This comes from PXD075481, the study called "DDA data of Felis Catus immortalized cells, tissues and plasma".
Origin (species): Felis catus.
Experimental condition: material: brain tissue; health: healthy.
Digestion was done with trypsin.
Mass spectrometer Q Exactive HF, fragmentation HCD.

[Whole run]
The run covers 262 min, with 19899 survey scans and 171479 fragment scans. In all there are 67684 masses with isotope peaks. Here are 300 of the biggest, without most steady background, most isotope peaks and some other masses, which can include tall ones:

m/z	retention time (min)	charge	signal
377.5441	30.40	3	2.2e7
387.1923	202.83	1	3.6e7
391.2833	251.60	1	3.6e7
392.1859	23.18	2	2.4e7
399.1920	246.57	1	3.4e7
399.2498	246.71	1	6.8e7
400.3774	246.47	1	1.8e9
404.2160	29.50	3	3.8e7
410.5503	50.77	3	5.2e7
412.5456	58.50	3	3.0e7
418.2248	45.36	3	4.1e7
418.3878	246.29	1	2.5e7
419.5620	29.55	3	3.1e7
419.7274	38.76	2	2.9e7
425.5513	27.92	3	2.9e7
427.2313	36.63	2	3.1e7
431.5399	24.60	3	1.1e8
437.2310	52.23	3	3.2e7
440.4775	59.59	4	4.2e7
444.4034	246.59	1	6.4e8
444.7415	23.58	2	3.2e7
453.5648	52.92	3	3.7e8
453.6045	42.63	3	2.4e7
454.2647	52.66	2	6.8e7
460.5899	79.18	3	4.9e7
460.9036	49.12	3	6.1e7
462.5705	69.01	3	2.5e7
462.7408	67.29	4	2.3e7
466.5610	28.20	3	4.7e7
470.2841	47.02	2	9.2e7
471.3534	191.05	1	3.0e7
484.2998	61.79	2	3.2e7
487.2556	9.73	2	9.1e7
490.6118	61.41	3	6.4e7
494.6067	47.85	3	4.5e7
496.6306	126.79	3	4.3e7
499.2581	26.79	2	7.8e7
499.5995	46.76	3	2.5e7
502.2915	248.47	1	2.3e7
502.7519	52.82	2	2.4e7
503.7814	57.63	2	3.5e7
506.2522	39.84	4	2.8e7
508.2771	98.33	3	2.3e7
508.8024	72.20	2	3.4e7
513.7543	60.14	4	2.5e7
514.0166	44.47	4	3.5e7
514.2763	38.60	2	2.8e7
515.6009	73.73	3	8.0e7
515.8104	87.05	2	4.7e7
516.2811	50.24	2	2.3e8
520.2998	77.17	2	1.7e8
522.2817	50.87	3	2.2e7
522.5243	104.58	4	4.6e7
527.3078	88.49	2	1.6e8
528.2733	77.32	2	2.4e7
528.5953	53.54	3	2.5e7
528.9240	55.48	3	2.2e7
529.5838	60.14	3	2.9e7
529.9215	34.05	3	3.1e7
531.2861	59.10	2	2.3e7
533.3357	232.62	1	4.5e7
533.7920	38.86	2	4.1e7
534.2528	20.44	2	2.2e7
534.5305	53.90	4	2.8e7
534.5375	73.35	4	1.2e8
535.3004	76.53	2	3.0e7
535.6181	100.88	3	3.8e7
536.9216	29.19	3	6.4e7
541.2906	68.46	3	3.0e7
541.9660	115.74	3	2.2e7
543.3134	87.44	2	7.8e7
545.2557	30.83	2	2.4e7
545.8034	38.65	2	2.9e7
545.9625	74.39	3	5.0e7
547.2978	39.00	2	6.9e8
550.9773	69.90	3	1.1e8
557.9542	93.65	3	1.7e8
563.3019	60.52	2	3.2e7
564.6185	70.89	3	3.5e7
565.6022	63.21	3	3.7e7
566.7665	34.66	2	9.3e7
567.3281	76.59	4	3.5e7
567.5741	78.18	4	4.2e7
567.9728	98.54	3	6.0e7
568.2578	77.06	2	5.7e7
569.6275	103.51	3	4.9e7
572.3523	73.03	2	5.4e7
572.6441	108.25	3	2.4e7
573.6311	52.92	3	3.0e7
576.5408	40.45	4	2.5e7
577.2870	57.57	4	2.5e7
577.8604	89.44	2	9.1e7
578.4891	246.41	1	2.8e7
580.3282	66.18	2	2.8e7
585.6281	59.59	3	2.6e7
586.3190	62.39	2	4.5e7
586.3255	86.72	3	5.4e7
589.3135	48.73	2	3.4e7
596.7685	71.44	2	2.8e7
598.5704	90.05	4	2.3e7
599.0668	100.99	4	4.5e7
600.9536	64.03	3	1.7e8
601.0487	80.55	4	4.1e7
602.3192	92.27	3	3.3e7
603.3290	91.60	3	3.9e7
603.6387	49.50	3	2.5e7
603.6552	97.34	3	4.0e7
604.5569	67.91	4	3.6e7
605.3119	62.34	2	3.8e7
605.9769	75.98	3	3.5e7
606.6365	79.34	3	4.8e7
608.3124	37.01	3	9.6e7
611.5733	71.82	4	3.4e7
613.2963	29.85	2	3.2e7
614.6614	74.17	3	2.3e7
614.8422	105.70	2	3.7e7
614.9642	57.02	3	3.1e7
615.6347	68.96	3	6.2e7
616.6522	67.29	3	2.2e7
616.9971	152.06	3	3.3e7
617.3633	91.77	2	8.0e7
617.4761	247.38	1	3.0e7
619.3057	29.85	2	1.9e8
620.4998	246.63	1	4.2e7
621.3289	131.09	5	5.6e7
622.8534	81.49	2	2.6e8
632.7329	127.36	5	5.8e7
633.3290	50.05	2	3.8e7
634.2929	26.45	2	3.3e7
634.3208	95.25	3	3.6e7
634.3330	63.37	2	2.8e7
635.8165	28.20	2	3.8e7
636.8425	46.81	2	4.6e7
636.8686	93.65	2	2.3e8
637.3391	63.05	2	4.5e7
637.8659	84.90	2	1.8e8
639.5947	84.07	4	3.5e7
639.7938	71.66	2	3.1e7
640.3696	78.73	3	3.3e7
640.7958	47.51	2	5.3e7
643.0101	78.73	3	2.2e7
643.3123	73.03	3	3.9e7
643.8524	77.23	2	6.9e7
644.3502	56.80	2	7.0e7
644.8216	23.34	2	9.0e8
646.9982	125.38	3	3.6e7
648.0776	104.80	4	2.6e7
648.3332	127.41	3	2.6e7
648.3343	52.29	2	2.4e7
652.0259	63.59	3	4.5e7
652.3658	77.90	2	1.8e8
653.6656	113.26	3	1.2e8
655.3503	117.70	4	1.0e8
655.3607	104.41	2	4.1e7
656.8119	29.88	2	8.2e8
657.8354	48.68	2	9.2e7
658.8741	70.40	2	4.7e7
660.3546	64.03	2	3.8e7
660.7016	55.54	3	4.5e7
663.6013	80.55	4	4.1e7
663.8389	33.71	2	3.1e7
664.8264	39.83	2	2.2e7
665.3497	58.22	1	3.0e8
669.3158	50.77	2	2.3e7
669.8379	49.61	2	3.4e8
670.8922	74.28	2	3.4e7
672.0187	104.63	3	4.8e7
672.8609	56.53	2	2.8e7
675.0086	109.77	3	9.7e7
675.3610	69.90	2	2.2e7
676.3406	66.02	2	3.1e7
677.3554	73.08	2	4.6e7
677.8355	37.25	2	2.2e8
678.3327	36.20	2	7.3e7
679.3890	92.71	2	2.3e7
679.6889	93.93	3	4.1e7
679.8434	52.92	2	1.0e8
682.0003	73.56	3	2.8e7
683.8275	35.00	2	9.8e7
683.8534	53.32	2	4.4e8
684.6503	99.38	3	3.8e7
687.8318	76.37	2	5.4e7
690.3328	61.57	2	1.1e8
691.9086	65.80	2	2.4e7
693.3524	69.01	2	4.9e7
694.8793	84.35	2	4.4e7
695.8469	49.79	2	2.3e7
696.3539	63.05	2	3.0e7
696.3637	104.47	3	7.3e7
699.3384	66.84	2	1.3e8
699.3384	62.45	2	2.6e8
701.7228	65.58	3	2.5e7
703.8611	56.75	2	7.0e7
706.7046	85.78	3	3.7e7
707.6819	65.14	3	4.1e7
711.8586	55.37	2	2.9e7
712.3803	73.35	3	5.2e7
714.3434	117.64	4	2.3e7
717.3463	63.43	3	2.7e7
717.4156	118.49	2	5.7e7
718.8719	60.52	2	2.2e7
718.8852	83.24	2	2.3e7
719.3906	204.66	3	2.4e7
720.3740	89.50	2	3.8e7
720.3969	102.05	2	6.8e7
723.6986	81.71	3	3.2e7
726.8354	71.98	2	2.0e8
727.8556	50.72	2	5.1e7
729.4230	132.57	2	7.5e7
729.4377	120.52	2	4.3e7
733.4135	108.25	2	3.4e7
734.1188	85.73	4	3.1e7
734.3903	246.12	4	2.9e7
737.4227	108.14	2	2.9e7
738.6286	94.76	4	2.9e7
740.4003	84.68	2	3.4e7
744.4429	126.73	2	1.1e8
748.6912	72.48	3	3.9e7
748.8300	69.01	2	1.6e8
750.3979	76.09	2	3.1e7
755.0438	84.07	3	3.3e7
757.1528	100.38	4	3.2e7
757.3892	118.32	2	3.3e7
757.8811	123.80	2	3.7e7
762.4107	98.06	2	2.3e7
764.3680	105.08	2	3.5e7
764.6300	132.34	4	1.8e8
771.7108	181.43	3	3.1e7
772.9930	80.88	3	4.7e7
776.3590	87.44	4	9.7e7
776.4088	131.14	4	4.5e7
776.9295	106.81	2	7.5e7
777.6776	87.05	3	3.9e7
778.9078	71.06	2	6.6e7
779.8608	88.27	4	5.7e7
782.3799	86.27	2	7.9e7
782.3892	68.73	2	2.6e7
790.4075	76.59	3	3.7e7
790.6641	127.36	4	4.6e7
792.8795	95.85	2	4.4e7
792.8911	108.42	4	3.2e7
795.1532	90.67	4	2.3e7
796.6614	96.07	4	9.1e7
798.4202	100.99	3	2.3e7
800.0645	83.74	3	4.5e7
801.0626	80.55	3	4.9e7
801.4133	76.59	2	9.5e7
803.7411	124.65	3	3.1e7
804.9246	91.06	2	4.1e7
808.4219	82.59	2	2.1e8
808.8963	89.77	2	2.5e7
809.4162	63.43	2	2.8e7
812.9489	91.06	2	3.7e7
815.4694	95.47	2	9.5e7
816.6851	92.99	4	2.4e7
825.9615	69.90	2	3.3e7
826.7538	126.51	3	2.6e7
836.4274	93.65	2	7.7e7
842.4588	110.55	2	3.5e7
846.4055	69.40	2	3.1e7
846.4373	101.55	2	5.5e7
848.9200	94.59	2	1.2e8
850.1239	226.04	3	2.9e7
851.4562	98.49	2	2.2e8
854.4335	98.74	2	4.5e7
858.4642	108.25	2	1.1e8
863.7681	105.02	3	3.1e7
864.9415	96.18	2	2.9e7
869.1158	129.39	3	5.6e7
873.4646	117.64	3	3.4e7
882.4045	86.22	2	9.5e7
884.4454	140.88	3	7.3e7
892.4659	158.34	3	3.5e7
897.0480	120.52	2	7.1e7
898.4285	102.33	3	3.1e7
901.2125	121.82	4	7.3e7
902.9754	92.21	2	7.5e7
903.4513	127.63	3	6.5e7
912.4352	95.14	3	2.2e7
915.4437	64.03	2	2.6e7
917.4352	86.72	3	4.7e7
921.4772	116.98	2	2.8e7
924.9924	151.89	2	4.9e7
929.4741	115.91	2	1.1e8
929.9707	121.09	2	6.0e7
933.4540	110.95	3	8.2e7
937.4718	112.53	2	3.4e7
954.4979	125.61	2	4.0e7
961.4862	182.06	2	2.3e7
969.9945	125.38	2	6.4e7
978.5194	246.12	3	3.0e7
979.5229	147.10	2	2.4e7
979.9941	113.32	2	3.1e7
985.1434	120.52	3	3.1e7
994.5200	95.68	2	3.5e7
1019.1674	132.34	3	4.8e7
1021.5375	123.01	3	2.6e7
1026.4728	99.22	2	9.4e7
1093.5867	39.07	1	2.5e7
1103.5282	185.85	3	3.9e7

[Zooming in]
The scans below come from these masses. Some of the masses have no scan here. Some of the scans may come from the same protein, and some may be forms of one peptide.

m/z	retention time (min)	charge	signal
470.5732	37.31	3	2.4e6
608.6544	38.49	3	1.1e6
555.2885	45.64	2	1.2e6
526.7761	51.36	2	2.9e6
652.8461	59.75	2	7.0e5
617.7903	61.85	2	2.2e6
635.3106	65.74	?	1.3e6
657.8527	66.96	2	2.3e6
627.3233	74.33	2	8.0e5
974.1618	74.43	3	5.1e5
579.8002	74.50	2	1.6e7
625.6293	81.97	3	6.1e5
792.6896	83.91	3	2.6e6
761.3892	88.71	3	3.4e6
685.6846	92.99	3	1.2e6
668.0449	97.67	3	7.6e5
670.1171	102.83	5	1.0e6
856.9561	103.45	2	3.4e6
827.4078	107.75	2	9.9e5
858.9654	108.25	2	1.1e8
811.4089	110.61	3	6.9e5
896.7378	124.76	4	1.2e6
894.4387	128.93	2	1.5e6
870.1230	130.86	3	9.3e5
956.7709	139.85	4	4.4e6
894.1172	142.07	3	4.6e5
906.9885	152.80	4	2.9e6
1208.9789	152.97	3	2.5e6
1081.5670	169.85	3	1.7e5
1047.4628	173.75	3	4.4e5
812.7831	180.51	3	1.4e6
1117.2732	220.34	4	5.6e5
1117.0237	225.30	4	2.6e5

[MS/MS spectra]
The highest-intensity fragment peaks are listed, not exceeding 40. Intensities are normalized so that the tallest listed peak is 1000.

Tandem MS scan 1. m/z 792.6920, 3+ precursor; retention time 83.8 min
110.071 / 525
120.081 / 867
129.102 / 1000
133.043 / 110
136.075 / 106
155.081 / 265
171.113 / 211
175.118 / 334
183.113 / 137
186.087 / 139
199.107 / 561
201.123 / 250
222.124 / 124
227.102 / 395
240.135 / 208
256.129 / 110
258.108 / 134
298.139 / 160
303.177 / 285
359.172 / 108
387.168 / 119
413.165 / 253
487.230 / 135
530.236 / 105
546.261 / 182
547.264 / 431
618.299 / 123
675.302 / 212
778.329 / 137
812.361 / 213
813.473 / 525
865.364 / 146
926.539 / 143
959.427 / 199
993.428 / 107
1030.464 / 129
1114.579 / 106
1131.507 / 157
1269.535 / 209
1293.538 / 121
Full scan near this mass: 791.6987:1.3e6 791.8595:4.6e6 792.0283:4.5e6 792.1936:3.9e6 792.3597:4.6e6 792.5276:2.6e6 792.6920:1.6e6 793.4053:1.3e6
Sequence: INSC(+57.02)EFDKIFEQSC(+57.02)APGSMR (good, 85%)
Source protein: Serotransferrin (TF, A0ABI7XZV6)
Identified fragments:
mz,ion
175.118,y1
547.264,y5
618.299,y6
778.329,y7
865.364,y8
993.428,y9
1269.535,y11
530.236,y5-NH3
298.139,b3-NH3
120.081,F immonium
133.043,C(cam) immonium

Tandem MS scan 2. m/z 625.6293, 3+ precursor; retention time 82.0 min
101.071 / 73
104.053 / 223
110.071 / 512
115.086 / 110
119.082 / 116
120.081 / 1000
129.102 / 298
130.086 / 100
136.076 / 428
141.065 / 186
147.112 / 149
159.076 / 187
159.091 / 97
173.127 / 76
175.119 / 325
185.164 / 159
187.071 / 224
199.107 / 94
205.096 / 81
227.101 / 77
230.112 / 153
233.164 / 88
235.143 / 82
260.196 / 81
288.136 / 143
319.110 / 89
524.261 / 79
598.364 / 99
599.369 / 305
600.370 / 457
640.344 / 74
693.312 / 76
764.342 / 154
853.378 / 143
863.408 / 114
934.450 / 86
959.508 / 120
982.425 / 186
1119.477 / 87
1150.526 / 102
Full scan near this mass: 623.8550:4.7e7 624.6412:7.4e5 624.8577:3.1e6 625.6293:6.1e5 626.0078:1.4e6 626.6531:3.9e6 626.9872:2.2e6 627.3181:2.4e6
Sequence: DGLDATDPMATFHLSQR (tentative, 60%)
Source protein: Fatty acid synthase (FASN, A0ABI7YDG3), if the peptide is right
Identified fragments:
mz,ion
175.119,y1
640.344,y5
959.508,y8
101.071,Q immonium
104.053,M immonium
110.071,H immonium
120.081,F immonium

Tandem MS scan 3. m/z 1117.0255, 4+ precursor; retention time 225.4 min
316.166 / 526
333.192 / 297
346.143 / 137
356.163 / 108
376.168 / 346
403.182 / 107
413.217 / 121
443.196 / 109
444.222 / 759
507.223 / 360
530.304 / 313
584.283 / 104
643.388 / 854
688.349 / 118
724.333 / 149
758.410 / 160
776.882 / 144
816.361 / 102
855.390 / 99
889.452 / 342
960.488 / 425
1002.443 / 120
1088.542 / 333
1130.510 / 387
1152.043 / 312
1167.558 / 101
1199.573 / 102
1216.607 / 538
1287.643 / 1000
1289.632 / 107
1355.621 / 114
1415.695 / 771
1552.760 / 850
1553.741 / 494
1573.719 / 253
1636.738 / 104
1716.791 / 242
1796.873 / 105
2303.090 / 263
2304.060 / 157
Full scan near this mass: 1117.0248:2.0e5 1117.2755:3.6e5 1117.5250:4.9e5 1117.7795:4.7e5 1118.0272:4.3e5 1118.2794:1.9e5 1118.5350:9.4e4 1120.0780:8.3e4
Sequence: N(+0.98)VMPFPAFQPLNFHDMFQPFFDMIHQAQQAMDINLQR (fair, 70%); else NVMPFPAFQPLNFHDMFQPFFDMIHQAQQAMDINLQR selected as M+1 (speculative, 10%)
Source protein: Clusterin (CLU, A0ABI7ZKA1), if the peptide is right
Identified fragments, taking the likeliest candidate:
mz,ion
530.304,y4
643.388,y5
758.410,y6
889.452,y7
960.488,y8
1088.542,y9
1216.607,y10
1287.643,y11
1415.695,y12
1552.760,y13
776.882,y13++
1796.873,y15
2303.090,y19
1152.043,y19++
1289.632,y21++
1716.791,y28++
346.143,b3
443.196,b4
1130.510,b19++
1199.573,y10-NH3
316.166,internal-FPA
376.168,internal-MPF
413.217,internal-PFPA
444.222,internal-PAFQ
507.223,internal-PFFD
724.333,internal-PLNFHD

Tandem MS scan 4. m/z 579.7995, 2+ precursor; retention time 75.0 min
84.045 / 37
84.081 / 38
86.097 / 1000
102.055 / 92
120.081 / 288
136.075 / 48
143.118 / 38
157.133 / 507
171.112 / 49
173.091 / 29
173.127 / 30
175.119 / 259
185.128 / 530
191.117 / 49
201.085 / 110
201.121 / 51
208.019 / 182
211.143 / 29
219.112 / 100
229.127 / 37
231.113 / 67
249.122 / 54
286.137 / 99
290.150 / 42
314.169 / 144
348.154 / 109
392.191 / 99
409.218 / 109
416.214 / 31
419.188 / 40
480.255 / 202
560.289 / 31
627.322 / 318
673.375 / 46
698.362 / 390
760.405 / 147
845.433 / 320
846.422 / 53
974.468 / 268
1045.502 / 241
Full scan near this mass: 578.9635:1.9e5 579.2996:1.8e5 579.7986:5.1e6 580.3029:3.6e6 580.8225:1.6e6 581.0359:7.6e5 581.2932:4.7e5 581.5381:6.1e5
Sequence: IAEFAFAYAR (firm, 99%)
Source protein: Isocitrate dehydrogenase [NAD] subunit, mitochondrial (IDH3A, A0ABI7Z4Z4)
Identified fragments:
mz,ion
175.119,y1
409.218,y3
480.255,y4
627.322,y5
698.362,y6
845.433,y7
974.468,y8
1045.502,y9
185.128,b2
314.169,b3
229.127,y2-NH3
392.191,y3-NH3
157.133,a2
173.091,internal-AE-CO
191.117,internal-FA-CO
201.085,internal-AE
219.112,internal-FA
290.150,internal-AFA
348.154,internal-AEF
419.188,internal-AEFA
84.045,E-H2O immonium
86.097,L/I immonium
102.055,E immonium
120.081,F immonium
136.075,Y immonium

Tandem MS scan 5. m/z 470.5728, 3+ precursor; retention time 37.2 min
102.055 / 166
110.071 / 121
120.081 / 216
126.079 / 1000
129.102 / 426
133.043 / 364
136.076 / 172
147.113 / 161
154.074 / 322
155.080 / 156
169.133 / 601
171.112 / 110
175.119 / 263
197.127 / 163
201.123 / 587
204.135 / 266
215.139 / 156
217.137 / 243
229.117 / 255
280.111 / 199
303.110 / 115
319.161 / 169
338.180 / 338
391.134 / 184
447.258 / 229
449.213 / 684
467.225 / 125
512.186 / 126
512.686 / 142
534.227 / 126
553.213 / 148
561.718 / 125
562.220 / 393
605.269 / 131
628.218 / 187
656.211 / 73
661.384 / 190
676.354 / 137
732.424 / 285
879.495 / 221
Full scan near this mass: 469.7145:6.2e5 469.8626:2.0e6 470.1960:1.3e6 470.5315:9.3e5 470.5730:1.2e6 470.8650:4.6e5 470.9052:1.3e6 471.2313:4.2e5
Sequence: VEAAC(+57.02)FATIKDGK (firm, 99%)
Source protein: Isocitrate dehydrogenase [NAD] subunit, mitochondrial (IDH3A, A0ABI7Z4Z4)
Identified fragments:
mz,ion
147.113,y1
204.135,y2
319.161,y3
447.258,y4
661.384,y6
732.424,y7
879.495,y8
229.117,b2
129.102,y1-H2O
201.123,a2
303.110,internal-AAC(+57.02)
102.055,E immonium
120.081,F immonium
133.043,C(cam) immonium

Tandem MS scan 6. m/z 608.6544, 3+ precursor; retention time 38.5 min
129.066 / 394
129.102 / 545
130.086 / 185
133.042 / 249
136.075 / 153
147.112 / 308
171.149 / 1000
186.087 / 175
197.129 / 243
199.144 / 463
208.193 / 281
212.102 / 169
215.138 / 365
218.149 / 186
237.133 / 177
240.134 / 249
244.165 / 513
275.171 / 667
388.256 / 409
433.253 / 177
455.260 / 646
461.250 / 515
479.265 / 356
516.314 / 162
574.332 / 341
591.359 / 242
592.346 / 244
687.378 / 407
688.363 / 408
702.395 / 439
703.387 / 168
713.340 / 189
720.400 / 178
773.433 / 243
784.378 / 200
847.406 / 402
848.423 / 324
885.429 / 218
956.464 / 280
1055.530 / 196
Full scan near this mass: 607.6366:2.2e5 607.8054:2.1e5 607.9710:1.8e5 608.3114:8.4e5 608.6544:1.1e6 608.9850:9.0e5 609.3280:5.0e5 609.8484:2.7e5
Sequence: VVIAEKEVATAEEPNPK (good, 90%)
Source protein: Nucleosome assembly protein 1 like 4 (NAP1L4, A0ABI7W9H2)
Identified fragments:
mz,ion
147.112,y1
244.165,y2
455.260,y4
713.340,y6
784.378,y7
885.429,y8
956.464,y9
1055.530,y10
199.144,b2
129.102,y1-H2O
130.086,y1-NH3
171.149,a2

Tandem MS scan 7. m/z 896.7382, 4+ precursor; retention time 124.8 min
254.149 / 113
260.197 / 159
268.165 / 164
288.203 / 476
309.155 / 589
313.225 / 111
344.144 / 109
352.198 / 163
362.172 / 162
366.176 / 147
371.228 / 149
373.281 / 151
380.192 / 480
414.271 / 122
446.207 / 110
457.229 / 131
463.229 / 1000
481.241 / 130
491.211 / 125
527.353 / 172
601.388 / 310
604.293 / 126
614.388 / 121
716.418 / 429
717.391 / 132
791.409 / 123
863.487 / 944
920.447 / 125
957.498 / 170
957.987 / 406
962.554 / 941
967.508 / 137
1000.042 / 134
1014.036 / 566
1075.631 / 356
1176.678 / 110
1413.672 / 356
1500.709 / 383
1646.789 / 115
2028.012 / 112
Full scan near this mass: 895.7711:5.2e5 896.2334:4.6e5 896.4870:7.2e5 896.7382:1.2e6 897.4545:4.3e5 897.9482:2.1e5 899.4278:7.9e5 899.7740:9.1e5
Sequence: AKLTISPDYAYGATGHPGIIPPNATLVFDVELLK selected as M+2 (fair, 75%); else AKLTISPDYAYGATGHPGIIPPN(+0.98)ATLVFDVELLK selected as M+1 (speculative, 15%)
Source protein: peptidylprolyl isomerase (A0ABI8AG21)
Identified fragments, taking the likeliest candidate:
mz,ion
260.197,y2
373.281,y3
601.388,y5
716.418,y6
863.487,y7
962.554,y8
1075.631,y9
1176.678,y10
313.225,b3
414.271,b4
527.353,b5
614.388,b6
1646.789,b16
957.498,b19++
1014.036,b20++
268.165,internal-PGI
309.155,internal-PPN
344.144,internal-DVE
362.172,internal-VFD
380.192,internal-PPNA
457.229,internal-DVEL
481.241,internal-PPNAT
491.211,internal-FDVE

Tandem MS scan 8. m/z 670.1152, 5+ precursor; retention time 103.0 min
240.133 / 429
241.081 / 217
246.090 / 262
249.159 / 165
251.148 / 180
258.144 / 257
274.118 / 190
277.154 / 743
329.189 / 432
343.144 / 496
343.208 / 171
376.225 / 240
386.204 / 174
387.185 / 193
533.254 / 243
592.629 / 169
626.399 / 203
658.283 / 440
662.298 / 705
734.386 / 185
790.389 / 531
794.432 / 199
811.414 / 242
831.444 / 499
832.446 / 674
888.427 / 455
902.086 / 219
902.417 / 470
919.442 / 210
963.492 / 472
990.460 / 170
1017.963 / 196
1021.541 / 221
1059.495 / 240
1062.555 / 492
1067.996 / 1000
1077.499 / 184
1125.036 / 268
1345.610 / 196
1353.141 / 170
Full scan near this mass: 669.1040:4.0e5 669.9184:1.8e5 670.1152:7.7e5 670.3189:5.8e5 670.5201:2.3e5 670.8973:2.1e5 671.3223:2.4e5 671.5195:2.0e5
Sequence: VPMN(+0.98)TVDFGHITEEWRDLQSAEKEEQEK (tentative, 40%); else VPMNTVDFGHITEEWRDLQSAEKEEQEK selected as M+1 (tentative, 40%)
Source protein: Synaptotagmin (SYT1, A0ABI7X330), if the peptide is right
Identified fragments, taking the likeliest candidate:
mz,ion
533.254,y4
662.298,y5
790.389,y6
919.442,y7
990.460,y8
1077.499,y9
888.427,y14++
592.629,y14+++
1067.996,y17++
902.086,y22+++
258.144,y2-H2O
386.204,y3-H2O
387.185,y3-NH3
902.417,y7-NH3
1059.495,y9-H2O

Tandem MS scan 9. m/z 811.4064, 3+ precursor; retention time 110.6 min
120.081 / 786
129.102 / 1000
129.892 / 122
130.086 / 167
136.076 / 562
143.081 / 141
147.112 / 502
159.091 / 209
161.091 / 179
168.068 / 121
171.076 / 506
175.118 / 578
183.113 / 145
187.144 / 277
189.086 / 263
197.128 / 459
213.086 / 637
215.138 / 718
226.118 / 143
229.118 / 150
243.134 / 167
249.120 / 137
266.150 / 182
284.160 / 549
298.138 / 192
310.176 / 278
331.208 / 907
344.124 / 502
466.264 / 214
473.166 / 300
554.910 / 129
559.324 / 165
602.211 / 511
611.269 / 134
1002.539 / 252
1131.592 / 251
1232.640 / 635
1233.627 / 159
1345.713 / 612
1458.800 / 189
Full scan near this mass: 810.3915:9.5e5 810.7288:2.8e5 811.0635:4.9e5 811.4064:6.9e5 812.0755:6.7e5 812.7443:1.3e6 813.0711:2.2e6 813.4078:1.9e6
Sequence: ITSAPDMEEILTESEVKLDGVR (good, 90%)
Source protein: Translin associated factor X (TSNAX, A0ABI7XEE0)
Identified fragments:
mz,ion
175.118,y1
331.208,y3
559.324,y5
1002.539,y9
1131.592,y10
1232.640,y11
1345.713,y12
1458.800,y13
215.138,b2
197.128,b2-H2O
284.160,b3-H2O
187.144,a2
344.124,internal-PDM
473.166,internal-PDME
602.211,internal-PDMEE

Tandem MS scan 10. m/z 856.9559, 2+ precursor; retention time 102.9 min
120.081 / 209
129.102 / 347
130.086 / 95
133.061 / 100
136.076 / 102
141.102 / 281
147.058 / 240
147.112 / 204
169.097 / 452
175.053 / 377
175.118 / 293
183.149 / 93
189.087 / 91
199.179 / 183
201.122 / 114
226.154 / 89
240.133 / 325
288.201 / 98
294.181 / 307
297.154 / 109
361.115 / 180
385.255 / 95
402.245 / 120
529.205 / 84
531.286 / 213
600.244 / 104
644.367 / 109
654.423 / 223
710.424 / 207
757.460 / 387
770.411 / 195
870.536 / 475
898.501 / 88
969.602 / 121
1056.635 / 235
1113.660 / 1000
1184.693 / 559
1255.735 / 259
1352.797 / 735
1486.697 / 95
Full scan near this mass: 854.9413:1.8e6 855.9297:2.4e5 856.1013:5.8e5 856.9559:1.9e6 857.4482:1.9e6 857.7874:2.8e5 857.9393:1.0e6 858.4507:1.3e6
Sequence: ACADPAAGSVILLENLR (firm, 99%)
Source protein: Phosphoglycerate kinase (PGK1, A0ABI7VS79)
Identified fragments:
mz,ion
175.118,y1
288.201,y2
402.245,y3
531.286,y4
644.367,y5
757.460,y6
870.536,y7
969.602,y8
1056.635,y9
1113.660,y10
1184.693,y11
1255.735,y12
1352.797,y13
175.053,b2
361.115,b4
529.205,b6
600.244,b7
147.058,a2
141.102,internal-PA-CO
169.097,internal-PA
240.133,internal-PAA
297.154,internal-PAAG

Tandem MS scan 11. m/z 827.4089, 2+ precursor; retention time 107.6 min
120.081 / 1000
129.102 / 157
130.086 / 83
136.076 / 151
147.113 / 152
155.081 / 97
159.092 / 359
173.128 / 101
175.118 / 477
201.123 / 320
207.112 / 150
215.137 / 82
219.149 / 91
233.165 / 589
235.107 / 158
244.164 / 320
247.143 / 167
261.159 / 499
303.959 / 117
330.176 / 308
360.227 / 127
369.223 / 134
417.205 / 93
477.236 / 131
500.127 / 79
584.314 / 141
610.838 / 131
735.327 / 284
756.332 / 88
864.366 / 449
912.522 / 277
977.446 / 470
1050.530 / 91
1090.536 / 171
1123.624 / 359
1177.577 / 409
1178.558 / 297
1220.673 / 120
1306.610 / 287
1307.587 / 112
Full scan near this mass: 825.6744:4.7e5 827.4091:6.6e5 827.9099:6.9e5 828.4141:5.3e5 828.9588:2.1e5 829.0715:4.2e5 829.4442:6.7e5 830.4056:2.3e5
Sequence: FSIESLLEEESQSR (firm, 99%)
Source protein: Sorbin and SH3 domain containing 2 (SORBS2, A0ABI7X4B2)
Identified fragments:
mz,ion
175.118,y1
735.327,y6
864.366,y7
977.446,y8
1090.536,y9
1306.610,y11
235.107,b2
477.236,b4
1177.577,b10
330.176,b3-H2O
207.112,a2
173.128,internal-SI-CO
201.123,internal-SI
120.081,F immonium

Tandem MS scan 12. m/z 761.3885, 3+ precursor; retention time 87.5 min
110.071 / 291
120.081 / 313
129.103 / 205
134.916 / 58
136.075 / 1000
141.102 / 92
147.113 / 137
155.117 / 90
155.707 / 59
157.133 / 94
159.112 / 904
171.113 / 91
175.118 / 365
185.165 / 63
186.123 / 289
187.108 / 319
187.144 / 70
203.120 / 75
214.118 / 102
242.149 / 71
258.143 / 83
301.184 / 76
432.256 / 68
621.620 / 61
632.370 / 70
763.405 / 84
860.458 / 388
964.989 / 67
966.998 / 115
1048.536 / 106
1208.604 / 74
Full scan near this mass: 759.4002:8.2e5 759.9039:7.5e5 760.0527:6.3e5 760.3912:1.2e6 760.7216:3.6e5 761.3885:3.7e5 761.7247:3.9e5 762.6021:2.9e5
Sequence: SVYSFSARPLAGGEPMSLGSLR (good, 90%)
Source protein: Glutathione peroxidase (GPX1, A0ABI7ZUJ8)
Identified fragments:
mz,ion
175.118,y1
432.256,y4
632.370,y6
763.405,y7
860.458,y8
966.998,y19++
1048.536,y20++
187.108,b2
159.112,a2
171.113,internal-LG
242.149,internal-LAG
258.143,internal-SLG
120.081,F immonium
136.075,Y immonium

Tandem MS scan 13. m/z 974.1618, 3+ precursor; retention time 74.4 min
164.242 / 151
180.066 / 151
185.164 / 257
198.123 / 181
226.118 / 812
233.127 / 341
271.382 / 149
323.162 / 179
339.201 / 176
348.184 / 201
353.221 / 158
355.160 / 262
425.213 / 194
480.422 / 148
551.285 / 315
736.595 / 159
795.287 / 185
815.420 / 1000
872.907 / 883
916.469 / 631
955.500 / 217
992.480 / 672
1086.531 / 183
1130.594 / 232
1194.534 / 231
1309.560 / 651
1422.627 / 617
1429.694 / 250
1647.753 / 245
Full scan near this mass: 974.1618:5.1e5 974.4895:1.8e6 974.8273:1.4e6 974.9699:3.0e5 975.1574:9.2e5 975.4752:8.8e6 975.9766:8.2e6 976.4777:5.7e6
Sequence: IVQTYHVNMAGTNPYTTITPQEINSK (good, 90%)
Source protein: Actinin alpha 1 (ACTN1, A0ABI8AET1)
Identified fragments:
mz,ion
348.184,y3
815.420,y7
916.469,y8
1130.594,y10
955.500,b8
1086.531,b9
1429.694,b13
185.164,a2
355.160,internal-PQE

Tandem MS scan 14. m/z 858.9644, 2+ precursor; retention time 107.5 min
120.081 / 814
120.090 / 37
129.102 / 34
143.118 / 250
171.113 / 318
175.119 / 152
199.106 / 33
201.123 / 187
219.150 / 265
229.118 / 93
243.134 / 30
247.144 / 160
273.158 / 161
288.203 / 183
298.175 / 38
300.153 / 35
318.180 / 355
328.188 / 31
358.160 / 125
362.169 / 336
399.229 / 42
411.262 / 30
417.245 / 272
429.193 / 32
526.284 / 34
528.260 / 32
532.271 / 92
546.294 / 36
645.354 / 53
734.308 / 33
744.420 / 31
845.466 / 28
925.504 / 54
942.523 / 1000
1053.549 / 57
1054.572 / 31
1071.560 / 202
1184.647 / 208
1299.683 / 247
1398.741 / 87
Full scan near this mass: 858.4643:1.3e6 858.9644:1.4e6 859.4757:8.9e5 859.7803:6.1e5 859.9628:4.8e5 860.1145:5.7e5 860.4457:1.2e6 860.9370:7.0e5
Sequence: AVFVDLEPTVIDEIR selected as M+1 (good, 90%); else GLFVEATPQQDISRR (speculative, 5%)
Source protein: Tubulin alpha chain (TUBA4A, A0ABI8A487)
Identified fragments, taking the likeliest candidate:
mz,ion
175.119,y1
288.203,y2
744.420,y6
845.466,y7
942.523,y8
1398.741,y12
171.113,b2
318.180,b3
417.245,b4
532.271,b5
645.354,b6
1071.560,b10
1184.647,b11
1299.683,b12
399.229,y3-H2O
925.504,y8-NH3
1053.549,b10-H2O
143.118,a2
199.106,internal-PT
201.123,internal-TV
219.150,internal-VF-CO
229.118,internal-DL
243.134,internal-LE
247.144,internal-VF
298.175,internal-PTV
328.188,internal-VDL
358.160,internal-DLE
362.169,internal-FVD
526.284,internal-PTVID
120.081,F immonium

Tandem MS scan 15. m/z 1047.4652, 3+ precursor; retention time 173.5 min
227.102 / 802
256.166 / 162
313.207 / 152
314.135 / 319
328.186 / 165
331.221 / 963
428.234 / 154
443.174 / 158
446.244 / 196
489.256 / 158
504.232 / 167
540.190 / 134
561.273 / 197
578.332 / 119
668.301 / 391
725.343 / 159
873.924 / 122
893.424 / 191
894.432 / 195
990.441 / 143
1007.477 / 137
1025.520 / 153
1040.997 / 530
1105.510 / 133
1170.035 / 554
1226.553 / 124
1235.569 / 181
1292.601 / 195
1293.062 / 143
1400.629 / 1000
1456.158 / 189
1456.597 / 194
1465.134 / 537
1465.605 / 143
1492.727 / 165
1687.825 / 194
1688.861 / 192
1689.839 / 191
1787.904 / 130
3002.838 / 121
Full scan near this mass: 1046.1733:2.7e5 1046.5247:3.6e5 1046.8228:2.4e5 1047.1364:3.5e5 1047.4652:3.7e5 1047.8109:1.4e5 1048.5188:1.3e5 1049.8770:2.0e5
Sequence: LPESENMEEFWAN(+0.98)LIGGVDMVTDDDRR selected as M+1 (good, 90%)
Source protein: Fatty acid synthase (FASN, A0ABI7YDG3)
Identified fragments:
mz,ion
331.221,y2
446.244,y3
561.273,y4
504.232,y8++
668.301,y12++
1040.997,y18++
1105.510,y19++
1170.035,y20++
1235.569,y21++
1400.629,y24++
1465.134,y25++
428.234,y3-H2O
990.441,y8-NH3
1226.553,y21-H2O++
227.102,internal-PE
314.135,internal-PES
443.174,internal-PESE

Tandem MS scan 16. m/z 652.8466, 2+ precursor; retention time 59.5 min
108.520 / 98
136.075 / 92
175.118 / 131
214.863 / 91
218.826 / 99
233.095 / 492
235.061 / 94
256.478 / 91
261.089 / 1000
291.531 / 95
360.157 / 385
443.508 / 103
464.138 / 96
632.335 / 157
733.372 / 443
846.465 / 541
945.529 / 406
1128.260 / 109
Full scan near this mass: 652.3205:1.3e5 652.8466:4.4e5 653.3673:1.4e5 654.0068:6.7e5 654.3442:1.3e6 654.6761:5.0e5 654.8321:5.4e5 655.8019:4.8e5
Sequence: MEVVLTSEQLR (firm, 99%)
Source protein: Rabaptin, RAB GTPase binding effector protein 1 (RABEP1, A0ABI7YL31)
Identified fragments:
mz,ion
175.118,y1
632.335,y5
733.372,y6
846.465,y7
945.529,y8
261.089,b2
360.157,b3
233.095,a2

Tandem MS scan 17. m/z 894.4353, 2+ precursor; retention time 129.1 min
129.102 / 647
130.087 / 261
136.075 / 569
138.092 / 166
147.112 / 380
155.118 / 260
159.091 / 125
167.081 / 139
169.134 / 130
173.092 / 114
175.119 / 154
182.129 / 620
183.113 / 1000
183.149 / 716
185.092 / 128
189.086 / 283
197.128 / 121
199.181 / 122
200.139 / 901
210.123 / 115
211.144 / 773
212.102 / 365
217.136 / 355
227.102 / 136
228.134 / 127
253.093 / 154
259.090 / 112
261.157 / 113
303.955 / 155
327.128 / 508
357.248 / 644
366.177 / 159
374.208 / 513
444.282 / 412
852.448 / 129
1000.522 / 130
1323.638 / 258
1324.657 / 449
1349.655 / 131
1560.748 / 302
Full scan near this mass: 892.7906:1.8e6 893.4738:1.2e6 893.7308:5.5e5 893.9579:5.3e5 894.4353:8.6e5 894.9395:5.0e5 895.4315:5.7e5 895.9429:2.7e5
Sequence: QVPNDSFFN(+0.98)FFSPLK (fair, 65%); else QVPN(+0.98)DSFFNFFSPLK (speculative, 5%)
Source protein: Nucleosome assembly protein 1 like 4 (NAP1L4, A0ABI7W9H2), if the peptide is right
Identified fragments, taking the likeliest candidate:
mz,ion
147.112,y1
357.248,y3
444.282,y4
1000.522,y8
1349.655,y11
1560.748,y13
228.134,b2
129.102,y1-H2O
130.087,y1-NH3
210.123,b2-H2O
200.139,a2
327.128,internal-PND

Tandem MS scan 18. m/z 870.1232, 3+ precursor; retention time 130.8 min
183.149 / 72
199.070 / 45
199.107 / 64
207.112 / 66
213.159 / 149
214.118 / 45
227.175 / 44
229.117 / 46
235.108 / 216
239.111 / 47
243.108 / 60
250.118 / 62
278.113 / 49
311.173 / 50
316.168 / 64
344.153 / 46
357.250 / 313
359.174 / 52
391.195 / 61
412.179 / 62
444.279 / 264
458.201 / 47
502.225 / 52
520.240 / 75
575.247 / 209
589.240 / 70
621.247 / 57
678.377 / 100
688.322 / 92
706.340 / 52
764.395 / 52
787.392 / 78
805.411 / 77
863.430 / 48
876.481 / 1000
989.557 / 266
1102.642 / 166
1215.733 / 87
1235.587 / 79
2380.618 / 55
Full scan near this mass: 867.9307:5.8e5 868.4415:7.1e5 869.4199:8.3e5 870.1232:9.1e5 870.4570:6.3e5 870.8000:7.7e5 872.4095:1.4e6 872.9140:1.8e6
Sequence: ESVNYLVSQQNMLLLPTSFSPLK (good, 90%)
Source protein: NIPSNAP domain-containing protein (NIPSNAP3B, A0ABI7WQD2)
Identified fragments:
mz,ion
357.250,y3
444.279,y4
678.377,y6
876.481,y8
989.557,y9
1102.642,y10
1215.733,y11
706.340,b6
805.411,b7
199.070,b2-H2O
412.179,b4-H2O
575.247,b5-H2O
688.322,b6-H2O
787.392,b7-H2O
199.107,internal-PT
207.112,internal-SF-CO
213.159,internal-LV
214.118,internal-VN
227.175,internal-LL
235.108,internal-SF
243.108,internal-QN
250.118,internal-NY-CO
278.113,internal-NY
344.153,internal-SQQ
359.174,internal-NML
391.195,internal-NYL
458.201,internal-SQQN
520.240,internal-PTSFS

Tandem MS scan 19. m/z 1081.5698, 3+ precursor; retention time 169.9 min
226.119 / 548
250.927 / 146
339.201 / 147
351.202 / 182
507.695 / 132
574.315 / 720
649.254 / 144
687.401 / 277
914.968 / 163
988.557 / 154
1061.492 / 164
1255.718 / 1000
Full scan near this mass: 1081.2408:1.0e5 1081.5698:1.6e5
Sequence: VDPQLAN(+0.98)GHLSYFLGAIGMPGLTSLIGIQEK selected as M+2 (tentative, 50%); else VDPQLANGHLSYFLGAIGMPGLTSLIGIQEK selected as M+3 (speculative, 5%)
Source protein: Prostaglandin reductase 2 (PTGR2, A0ABI8A830), if the peptide is right
Identified fragments, taking the likeliest candidate:
mz,ion
574.315,y5
687.401,y6
988.557,y9
1255.718,y12
226.119,internal-PQ
339.201,internal-PQL

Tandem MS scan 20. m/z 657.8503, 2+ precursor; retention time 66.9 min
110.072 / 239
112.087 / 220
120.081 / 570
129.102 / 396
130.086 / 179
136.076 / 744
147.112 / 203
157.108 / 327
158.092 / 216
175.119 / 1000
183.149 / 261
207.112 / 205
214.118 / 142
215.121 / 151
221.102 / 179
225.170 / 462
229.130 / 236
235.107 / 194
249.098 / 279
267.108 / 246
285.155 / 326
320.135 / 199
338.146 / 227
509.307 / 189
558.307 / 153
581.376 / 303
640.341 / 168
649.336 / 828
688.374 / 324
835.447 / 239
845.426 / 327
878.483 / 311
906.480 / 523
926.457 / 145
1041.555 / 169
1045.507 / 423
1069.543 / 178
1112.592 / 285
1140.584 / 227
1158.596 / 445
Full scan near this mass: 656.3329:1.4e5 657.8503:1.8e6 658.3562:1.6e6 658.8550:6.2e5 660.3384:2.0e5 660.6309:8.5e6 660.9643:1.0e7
Against scan 4, the neutral mass is about 156.10 Da heavier. The peaks in common include that scan's y1, y7 and y9.
Sequence: RIAEFAFAYAR (firm, 99%)
Source protein: Isocitrate dehydrogenase [NAD] subunit, mitochondrial (IDH3A, A0ABI7Z4Z4)
Identified fragments:
mz,ion
175.119,y1
845.426,y7
1045.507,y9
1158.596,y10
688.374,b6
835.447,b7
906.480,b8
1069.543,b9
1140.584,b10
157.108,y1-H2O
158.092,y1-NH3
229.130,y2-NH3
878.483,a8
1041.555,a9
1112.592,a10
649.336,parent-NH3++
207.112,internal-AY-CO
235.107,internal-AY
112.087,R-NH3 immonium
120.081,F immonium
136.076,Y immonium

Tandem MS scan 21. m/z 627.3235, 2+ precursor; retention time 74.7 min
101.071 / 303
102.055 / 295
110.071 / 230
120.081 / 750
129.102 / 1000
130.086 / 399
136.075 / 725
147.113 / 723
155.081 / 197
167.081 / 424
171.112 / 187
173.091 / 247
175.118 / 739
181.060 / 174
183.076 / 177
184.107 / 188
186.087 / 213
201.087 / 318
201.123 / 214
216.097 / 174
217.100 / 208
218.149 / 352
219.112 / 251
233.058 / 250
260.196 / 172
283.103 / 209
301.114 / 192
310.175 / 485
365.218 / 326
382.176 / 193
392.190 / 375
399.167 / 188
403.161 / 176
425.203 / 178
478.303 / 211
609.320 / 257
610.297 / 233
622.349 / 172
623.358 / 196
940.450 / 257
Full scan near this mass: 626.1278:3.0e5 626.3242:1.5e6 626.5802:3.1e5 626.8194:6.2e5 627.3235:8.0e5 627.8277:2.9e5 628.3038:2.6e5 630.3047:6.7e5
Sequence: QDGQFTVLFAK (firm, 99%)
Source protein: Alpha-2-HS-glycoprotein (AHSG, A0ABI7YYG7)
Identified fragments:
mz,ion
147.113,y1
218.149,y2
365.218,y3
478.303,y4
301.114,b3
129.102,y1-H2O
130.086,y1-NH3
201.123,y2-NH3
283.103,b3-H2O
101.071,a1
216.097,a2
120.081,F immonium

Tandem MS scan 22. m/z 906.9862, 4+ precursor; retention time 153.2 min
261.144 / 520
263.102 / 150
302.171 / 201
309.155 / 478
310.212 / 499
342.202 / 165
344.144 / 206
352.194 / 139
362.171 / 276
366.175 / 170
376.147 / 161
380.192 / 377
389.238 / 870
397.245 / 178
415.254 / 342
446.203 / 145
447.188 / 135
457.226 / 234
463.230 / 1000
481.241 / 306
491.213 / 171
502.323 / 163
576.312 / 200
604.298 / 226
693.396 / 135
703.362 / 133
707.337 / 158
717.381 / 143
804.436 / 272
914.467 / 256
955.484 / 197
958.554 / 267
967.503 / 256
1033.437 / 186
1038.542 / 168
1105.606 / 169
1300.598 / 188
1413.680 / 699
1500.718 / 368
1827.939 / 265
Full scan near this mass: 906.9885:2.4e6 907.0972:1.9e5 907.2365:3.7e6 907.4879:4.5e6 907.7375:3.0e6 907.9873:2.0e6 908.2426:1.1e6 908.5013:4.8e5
Sequence: LTISPDYAYGATGHPGIIPPNATLVFDVELLKLE (tentative, 60%)
Source protein: peptidylprolyl isomerase (A0ABI8AG21), if the peptide is right
Identified fragments:
mz,ion
261.144,y2
389.238,y3
502.323,y4
1105.606,y9
1038.542,y29+++
415.254,b4
1827.939,b18
914.467,b18++
310.212,b3-H2O
397.245,b4-H2O
302.171,internal-TIS
309.155,internal-PPN
342.202,internal-VEL
344.144,internal-DVE
362.171,internal-VFD
376.147,internal-PDY
380.192,internal-PPNA
447.188,internal-PDYA
457.226,internal-DVEL
481.241,internal-PPNAT
491.213,internal-FDVE

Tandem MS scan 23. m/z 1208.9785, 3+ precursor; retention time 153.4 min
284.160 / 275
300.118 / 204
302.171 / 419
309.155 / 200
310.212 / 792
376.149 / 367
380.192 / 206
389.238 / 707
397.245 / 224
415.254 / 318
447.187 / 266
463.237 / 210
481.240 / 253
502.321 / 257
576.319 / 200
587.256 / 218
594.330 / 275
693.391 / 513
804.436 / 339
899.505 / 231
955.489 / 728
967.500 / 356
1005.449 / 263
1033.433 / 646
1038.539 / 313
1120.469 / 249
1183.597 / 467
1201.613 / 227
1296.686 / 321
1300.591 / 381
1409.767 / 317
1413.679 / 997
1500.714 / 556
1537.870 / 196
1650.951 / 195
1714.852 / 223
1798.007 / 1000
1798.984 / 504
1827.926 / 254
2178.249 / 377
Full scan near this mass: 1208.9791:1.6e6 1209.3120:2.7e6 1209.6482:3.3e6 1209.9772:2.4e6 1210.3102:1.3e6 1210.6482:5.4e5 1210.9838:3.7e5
Sequence: LTISPDYAYGATGHPGIIPPNATLVFDVELLKLE (tentative, 60%)
Source protein: peptidylprolyl isomerase (A0ABI8AG21), if the peptide is right
Identified fragments:
mz,ion
389.238,y3
502.321,y4
1798.007,y16
899.505,y16++
2178.249,y20
415.254,b4
1714.852,b17
1827.926,b18
594.330,y10-NH3++
1409.767,y27-NH3++
310.212,b3-H2O
397.245,b4-H2O
284.160,internal-TIS-H2O
300.118,internal-SPD
302.171,internal-TIS
309.155,internal-PPN
376.149,internal-PDY
380.192,internal-PPNA
447.187,internal-PDYA
481.240,internal-PPNAT

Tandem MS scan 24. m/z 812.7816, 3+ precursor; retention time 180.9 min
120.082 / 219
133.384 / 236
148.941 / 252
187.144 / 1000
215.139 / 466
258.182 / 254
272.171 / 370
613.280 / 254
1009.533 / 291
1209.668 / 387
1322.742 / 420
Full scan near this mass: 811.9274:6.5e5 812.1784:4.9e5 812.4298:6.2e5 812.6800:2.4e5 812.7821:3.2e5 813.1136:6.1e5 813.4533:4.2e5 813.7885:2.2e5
Sequence: TLLEGSGLETILSIIHSSLAEPR (tentative, 60%)
Source protein: Fatty acid synthase (FASN, A0ABI7YDG3), if the peptide is right
Identified fragments:
mz,ion
272.171,y2
1009.533,y9
1209.668,y11
1322.742,y12
215.139,b2
187.144,a2

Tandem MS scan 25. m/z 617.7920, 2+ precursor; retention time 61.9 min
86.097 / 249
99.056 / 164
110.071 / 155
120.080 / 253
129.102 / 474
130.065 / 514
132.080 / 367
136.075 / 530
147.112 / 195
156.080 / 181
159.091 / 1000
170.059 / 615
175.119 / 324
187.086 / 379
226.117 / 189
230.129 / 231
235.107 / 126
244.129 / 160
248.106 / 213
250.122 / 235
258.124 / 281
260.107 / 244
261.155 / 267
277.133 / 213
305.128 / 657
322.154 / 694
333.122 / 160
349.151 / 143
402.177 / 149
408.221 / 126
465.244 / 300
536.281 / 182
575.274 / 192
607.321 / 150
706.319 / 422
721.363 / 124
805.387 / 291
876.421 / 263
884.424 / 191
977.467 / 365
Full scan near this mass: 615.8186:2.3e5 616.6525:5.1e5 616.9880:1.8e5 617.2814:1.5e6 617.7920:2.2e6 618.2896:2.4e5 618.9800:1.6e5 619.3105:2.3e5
Sequence: AWTAVMAEAER (good, 95%)
Source protein: Protein kinase C and casein kinase substrate in neurons 2 (PACSIN2, A0ABI7Y6R8)
Identified fragments:
mz,ion
175.119,y1
575.274,y5
706.319,y6
805.387,y7
876.421,y8
977.467,y9
258.124,b2
230.129,a2
159.091,W immonium
Likely also present: WYYNAAGFNK [z=2] - y1 147.112, y2 261.155, y3 408.221, y4 465.244, y5 536.281, y6 607.321, y7 721.363, y8 884.424

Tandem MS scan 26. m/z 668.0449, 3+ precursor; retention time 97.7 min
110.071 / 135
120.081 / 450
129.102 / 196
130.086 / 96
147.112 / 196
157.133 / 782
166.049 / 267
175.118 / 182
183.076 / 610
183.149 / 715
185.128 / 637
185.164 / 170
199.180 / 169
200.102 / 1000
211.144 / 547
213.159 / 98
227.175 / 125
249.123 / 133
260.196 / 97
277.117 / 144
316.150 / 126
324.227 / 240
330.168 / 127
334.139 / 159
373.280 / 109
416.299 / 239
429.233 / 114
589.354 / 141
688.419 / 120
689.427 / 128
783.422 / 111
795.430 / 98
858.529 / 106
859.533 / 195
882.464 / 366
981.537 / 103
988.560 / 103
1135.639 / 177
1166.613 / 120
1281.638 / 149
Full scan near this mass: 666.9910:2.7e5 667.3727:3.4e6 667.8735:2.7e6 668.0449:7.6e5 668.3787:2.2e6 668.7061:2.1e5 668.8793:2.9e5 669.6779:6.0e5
Sequence: AIVPILLDANVSTYDKIR selected as M+1 (good, 90%)
Source protein: Syntaxin binding protein 1 (STXBP1, A0ABI8ALJ9)
Identified fragments:
mz,ion
175.118,y1
416.299,y3
795.430,y6
882.464,y7
981.537,y8
1166.613,y10
1281.638,y11
185.128,b2
157.133,a2
324.227,internal-PIL

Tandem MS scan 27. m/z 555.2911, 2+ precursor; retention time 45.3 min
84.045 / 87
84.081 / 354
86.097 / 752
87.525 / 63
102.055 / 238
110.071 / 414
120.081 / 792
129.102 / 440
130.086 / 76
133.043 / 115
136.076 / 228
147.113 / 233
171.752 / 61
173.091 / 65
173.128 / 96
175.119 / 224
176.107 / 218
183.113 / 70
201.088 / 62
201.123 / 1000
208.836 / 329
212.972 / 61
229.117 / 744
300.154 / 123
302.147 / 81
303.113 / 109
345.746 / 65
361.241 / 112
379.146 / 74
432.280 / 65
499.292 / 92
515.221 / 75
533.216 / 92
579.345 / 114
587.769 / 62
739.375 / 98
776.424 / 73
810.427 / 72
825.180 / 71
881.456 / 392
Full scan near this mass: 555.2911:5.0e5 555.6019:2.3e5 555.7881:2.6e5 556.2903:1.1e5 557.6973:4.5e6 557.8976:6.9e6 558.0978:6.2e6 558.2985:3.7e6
Sequence: VEAAC(+57.02)FATIK (firm, 99%)
Source protein: Isocitrate dehydrogenase [NAD] subunit, mitochondrial (IDH3A, A0ABI7Z4Z4)
Identified fragments:
mz,ion
147.113,y1
361.241,y3
432.280,y4
579.345,y5
739.375,y6
810.427,y7
881.456,y8
229.117,b2
300.154,b3
129.102,y1-H2O
130.086,y1-NH3
201.123,a2
173.091,internal-AT
201.088,internal-EA
303.113,internal-AAC(+57.02)
84.045,E-H2O immonium
84.081,K-NH3 immonium
86.097,L/I immonium
102.055,E immonium
120.081,F immonium
133.043,C(cam) immonium

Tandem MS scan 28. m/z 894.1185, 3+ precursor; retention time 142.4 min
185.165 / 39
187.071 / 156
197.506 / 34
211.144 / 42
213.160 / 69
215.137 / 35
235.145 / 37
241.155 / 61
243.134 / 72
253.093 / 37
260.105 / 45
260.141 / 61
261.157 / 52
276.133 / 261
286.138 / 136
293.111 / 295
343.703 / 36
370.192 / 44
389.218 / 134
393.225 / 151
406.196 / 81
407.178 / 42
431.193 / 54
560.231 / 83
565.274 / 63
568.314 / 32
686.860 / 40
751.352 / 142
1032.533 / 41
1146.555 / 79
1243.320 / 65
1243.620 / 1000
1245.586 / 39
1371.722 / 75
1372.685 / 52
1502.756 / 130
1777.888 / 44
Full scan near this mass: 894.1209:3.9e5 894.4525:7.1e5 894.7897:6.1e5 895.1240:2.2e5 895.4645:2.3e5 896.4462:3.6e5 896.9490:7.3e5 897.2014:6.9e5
Sequence: EGVYELVIFQMKPGGPALWGDAFR (good, 90%)
Source protein: NIPSNAP domain-containing protein (NIPSNAP3B, A0ABI7WQD2)
Identified fragments:
mz,ion
393.225,y3
565.274,y5
751.352,y6
1032.533,y9
1243.620,y12
1371.722,y13
1502.756,y14
1777.888,y16
187.071,b2
286.138,b3
431.193,b4-H2O
560.231,b5-H2O
185.165,internal-LV-CO
213.160,internal-LV
215.137,internal-EL-CO
243.134,internal-EL
260.105,internal-QM
260.141,internal-MK
261.157,internal-IF
276.133,internal-FQ
293.111,internal-YE
389.218,internal-IFQ
406.196,internal-YEL
407.178,internal-FQM

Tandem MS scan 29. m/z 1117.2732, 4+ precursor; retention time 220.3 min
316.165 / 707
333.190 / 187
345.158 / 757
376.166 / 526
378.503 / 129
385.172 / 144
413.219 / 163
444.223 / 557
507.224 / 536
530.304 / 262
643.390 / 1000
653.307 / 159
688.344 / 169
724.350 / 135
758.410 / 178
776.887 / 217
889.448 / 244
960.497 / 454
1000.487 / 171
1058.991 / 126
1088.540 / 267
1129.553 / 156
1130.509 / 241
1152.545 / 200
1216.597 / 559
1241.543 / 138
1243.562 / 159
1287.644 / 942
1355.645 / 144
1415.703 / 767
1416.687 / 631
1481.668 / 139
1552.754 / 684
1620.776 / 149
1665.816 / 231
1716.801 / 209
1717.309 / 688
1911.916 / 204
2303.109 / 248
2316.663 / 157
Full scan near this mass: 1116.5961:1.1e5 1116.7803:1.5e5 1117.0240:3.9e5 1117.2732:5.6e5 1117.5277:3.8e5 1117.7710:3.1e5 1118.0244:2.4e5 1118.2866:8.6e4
Sequence: NVMPFPAFQPLNFHDMFQ(+0.98)PFFDMIHQAQQAMDINLQR selected as M+1 (speculative, 35%); else NVMPFPAFQPLNFHDMFQPFFDMIHQAQQAMDINLQR selected as M+2 (speculative, 25%); else NVMPFPAFQPLN(+0.98)FHDMFQPFFDMIHQAQQAMDINLQR selected as M+1 (speculative, 20%); else NVMPFPAFQ(+0.98)PLNFHDMFQPFFDMIHQAQQAMDINLQR selected as M+1 (speculative, 5%)
Source protein: Clusterin (CLU, A0ABI7ZKA1)
Identified fragments, taking the likeliest candidate:
mz,ion
530.304,y4
643.390,y5
758.410,y6
889.448,y7
960.497,y8
1088.540,y9
1216.597,y10
1287.644,y11
1415.703,y12
1552.754,y13
776.887,y13++
1665.816,y14
1911.916,y16
2303.109,y19
1355.645,y22++
1481.668,y24++
1717.309,y28++
345.158,b3
1129.553,b10
1130.509,b19++
316.165,internal-FPA
376.166,internal-MPF
413.219,internal-PFPA
444.223,internal-PAFQ
507.224,internal-PFFD
688.344,internal-PFPAFQ

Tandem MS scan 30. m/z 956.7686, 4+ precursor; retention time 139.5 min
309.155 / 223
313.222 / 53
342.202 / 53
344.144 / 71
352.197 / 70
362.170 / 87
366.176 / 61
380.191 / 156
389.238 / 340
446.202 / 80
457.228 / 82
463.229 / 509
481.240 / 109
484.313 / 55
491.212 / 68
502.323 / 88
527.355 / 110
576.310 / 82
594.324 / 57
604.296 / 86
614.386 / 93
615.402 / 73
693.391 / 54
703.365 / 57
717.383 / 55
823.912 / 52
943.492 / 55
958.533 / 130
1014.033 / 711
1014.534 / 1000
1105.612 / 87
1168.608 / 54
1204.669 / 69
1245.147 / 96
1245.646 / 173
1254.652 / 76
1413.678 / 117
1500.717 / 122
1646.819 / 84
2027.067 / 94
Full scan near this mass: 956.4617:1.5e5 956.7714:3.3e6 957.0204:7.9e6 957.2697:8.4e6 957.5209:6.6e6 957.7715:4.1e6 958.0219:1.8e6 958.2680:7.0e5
Sequence: AKLTISPDYAYGATGHPGIIPPNATLVFDVELLKLE (good, 90%)
Source protein: peptidylprolyl isomerase (A0ABI8AG21)
Identified fragments:
mz,ion
389.238,y3
502.323,y4
615.402,y5
958.533,y8
1105.612,y9
1204.669,y10
313.222,b3
527.355,b5
614.386,b6
1646.819,b16
823.912,b16++
2027.067,b20
1014.033,b20++
484.313,y4-H2O
594.324,y10-NH3++
1245.147,b25-H2O++
1245.646,b25-NH3++
309.155,internal-PPN
342.202,internal-VEL
344.144,internal-DVE
362.170,internal-VFD
380.191,internal-PPNA
457.228,internal-DVEL
481.240,internal-PPNAT
491.212,internal-FDVE
1014.534,b20++ M+1

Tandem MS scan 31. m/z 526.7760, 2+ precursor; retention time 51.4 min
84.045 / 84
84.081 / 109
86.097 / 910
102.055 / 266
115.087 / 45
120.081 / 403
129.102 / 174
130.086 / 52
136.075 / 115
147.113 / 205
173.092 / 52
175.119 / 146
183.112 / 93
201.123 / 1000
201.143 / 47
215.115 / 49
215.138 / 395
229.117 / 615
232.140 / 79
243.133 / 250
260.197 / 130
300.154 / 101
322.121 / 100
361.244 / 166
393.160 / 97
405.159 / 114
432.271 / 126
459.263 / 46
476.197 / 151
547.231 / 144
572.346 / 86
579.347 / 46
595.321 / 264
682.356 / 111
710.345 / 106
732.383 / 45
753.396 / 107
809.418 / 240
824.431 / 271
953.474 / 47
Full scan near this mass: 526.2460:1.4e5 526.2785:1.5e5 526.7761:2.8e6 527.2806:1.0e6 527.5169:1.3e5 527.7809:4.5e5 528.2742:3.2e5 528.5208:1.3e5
Against scan 27, this peptide measures about 57.03 Da lighter. The peaks in common include that scan's b2, b3, y1, y3 and y5. Moved by the same mass: scan 27's y6 to 682.356, y7 to 753.396, y8 to 824.431.
Sequence: VEAACFATIK (firm, 99%)
Source protein: Isocitrate dehydrogenase [NAD] subunit, mitochondrial (IDH3A, A0ABI7Z4Z4)
Identified fragments:
mz,ion
147.113,y1
260.197,y2
361.244,y3
579.347,y5
682.356,y6
753.396,y7
824.431,y8
953.474,y9
229.117,b2
300.154,b3
129.102,y1-H2O
130.086,y1-NH3
201.123,a2
173.092,internal-AT
215.138,internal-TI
322.121,internal-ACF
393.160,internal-AACF
84.045,E-H2O immonium
84.081,K-NH3 immonium
86.097,L/I immonium
102.055,E immonium
120.081,F immonium

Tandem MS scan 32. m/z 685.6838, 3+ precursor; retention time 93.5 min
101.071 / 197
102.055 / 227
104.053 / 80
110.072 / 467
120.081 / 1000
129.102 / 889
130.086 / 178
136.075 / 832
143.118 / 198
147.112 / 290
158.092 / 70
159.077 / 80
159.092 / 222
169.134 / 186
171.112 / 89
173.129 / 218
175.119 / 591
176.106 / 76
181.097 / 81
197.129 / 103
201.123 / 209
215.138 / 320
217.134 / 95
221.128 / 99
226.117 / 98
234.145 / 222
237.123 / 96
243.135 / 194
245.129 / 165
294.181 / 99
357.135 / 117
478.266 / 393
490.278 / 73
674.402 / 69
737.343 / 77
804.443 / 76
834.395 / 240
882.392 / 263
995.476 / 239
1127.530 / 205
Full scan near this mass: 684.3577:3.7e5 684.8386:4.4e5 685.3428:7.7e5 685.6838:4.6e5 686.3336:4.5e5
Sequence: GSVHSLDADLLLPSGDPFSK (good, 90%)
Source protein: Rabaptin, RAB GTPase binding effector protein 1 (RABEP1, A0ABI7YL31)
Identified fragments:
mz,ion
147.112,y1
234.145,y2
478.266,y4
737.343,y7
834.395,y8
882.392,b9
995.476,b10
129.102,y1-H2O
130.086,y1-NH3
226.117,b3-H2O
110.072,H immonium
120.081,F immonium

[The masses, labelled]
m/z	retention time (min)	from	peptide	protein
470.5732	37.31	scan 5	VEAAC(+57.02)FATIKDGK	IDH3A
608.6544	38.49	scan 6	VVIAEKEVATAEEPNPK	NAP1L4
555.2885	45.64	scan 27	VEAAC(+57.02)FATIK	IDH3A
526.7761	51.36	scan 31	VEAACFATIK	IDH3A
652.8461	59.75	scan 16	MEVVLTSEQLR	RABEP1
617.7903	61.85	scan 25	AWTAVMAEAER	PACSIN2
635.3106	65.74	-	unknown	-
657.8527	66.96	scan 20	RIAEFAFAYAR	IDH3A
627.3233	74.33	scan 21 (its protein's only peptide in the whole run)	QDGQFTVLFAK	AHSG (rests on one peptide)
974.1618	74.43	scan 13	IVQTYHVNMAGTNPYTTITPQEINSK	ACTN1
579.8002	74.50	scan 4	IAEFAFAYAR	IDH3A
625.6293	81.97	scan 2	DGLDATDPMATFHLSQR (uncertain)	FASN, if the peptide is right
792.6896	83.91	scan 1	INSC(+57.02)EFDKIFEQSC(+57.02)APGSMR	Serotransferrin (A0ABI7XZV6)
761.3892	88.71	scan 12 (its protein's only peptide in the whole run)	SVYSFSARPLAGGEPMSLGSLR	GPX1 (rests on one peptide)
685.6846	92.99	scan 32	GSVHSLDADLLLPSGDPFSK	RABEP1
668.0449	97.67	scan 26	AIVPILLDANVSTYDKIR selected as M+1	STXBP1
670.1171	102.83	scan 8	VPMN(+0.98)TVDFGHITEEWRDLQSAEKEEQEK (only a guess)	SYT1, if the peptide is right
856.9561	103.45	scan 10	ACADPAAGSVILLENLR	PGK1
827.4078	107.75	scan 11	FSIESLLEEESQSR	SORBS2
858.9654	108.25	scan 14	AVFVDLEPTVIDEIR selected as M+1	TUBA4A
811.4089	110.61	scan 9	ITSAPDMEEILTESEVKLDGVR	TSNAX
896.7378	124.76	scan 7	AKLTISPDYAYGATGHPGIIPPNATLVFDVELLK selected as M+2 (uncertain)	peptidylprolyl isomerase (A0ABI8AG21)
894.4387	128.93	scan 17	QVPNDSFFN(+0.98)FFSPLK (uncertain)	NAP1L4, if the peptide is right
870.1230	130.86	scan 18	ESVNYLVSQQNMLLLPTSFSPLK	NIPSNAP3B
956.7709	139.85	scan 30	AKLTISPDYAYGATGHPGIIPPNATLVFDVELLKLE	peptidylprolyl isomerase (A0ABI8AG21)
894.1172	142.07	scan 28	EGVYELVIFQMKPGGPALWGDAFR	NIPSNAP3B
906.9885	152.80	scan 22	LTISPDYAYGATGHPGIIPPNATLVFDVELLKLE (uncertain)	peptidylprolyl isomerase (A0ABI8AG21), if the peptide is right
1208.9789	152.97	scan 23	LTISPDYAYGATGHPGIIPPNATLVFDVELLKLE (uncertain)	peptidylprolyl isomerase (A0ABI8AG21), if the peptide is right
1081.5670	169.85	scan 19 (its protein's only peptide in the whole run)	VDPQLAN(+0.98)GHLSYFLGAIGMPGLTSLIGIQEK selected as M+2 (uncertain)	PTGR2, if the peptide is right (rests on one peptide)
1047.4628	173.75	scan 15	LPESENMEEFWAN(+0.98)LIGGVDMVTDDDRR selected as M+1	FASN
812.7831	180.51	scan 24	TLLEGSGLETILSIIHSSLAEPR (uncertain)	FASN, if the peptide is right
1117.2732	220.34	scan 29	NVMPFPAFQPLNFHDMFQ(+0.98)PFFDMIHQAQQAMDINLQR selected as M+1 (uncertain)	CLU
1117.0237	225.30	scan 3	N(+0.98)VMPFPAFQPLNFHDMFQPFFDMIHQAQQAMDINLQR (uncertain)	CLU, if the peptide is right

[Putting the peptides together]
- Scans 4, 5, 20, 27 and 31: 4 peptides of Isocitrate dehydrogenase [NAD] subunit, mitochondrial (IDH3A, A0ABI7Z4Z4). These scans cover residues 170-180 and 319-331 of its 358 residues.
- Scans 7 and 30: 2 peptides of peptidylprolyl isomerase (A0ABI8AG21). These scans cover residues 224-259 of its 259 residues. Scans 22 and 23 may belong here too.
- Scans 16 and 32: 2 peptides of Rabaptin, RAB GTPase binding effector protein 1 (RABEP1, A0ABI7YL31). These scans cover residues 405-415 and 479-498 of its 968 residues.
- Scans 18 and 28: 2 peptides of NIPSNAP domain-containing protein (NIPSNAP3B, A0ABI7WQD2). These scans cover residues 142-165 and 224-246 of its 246 residues.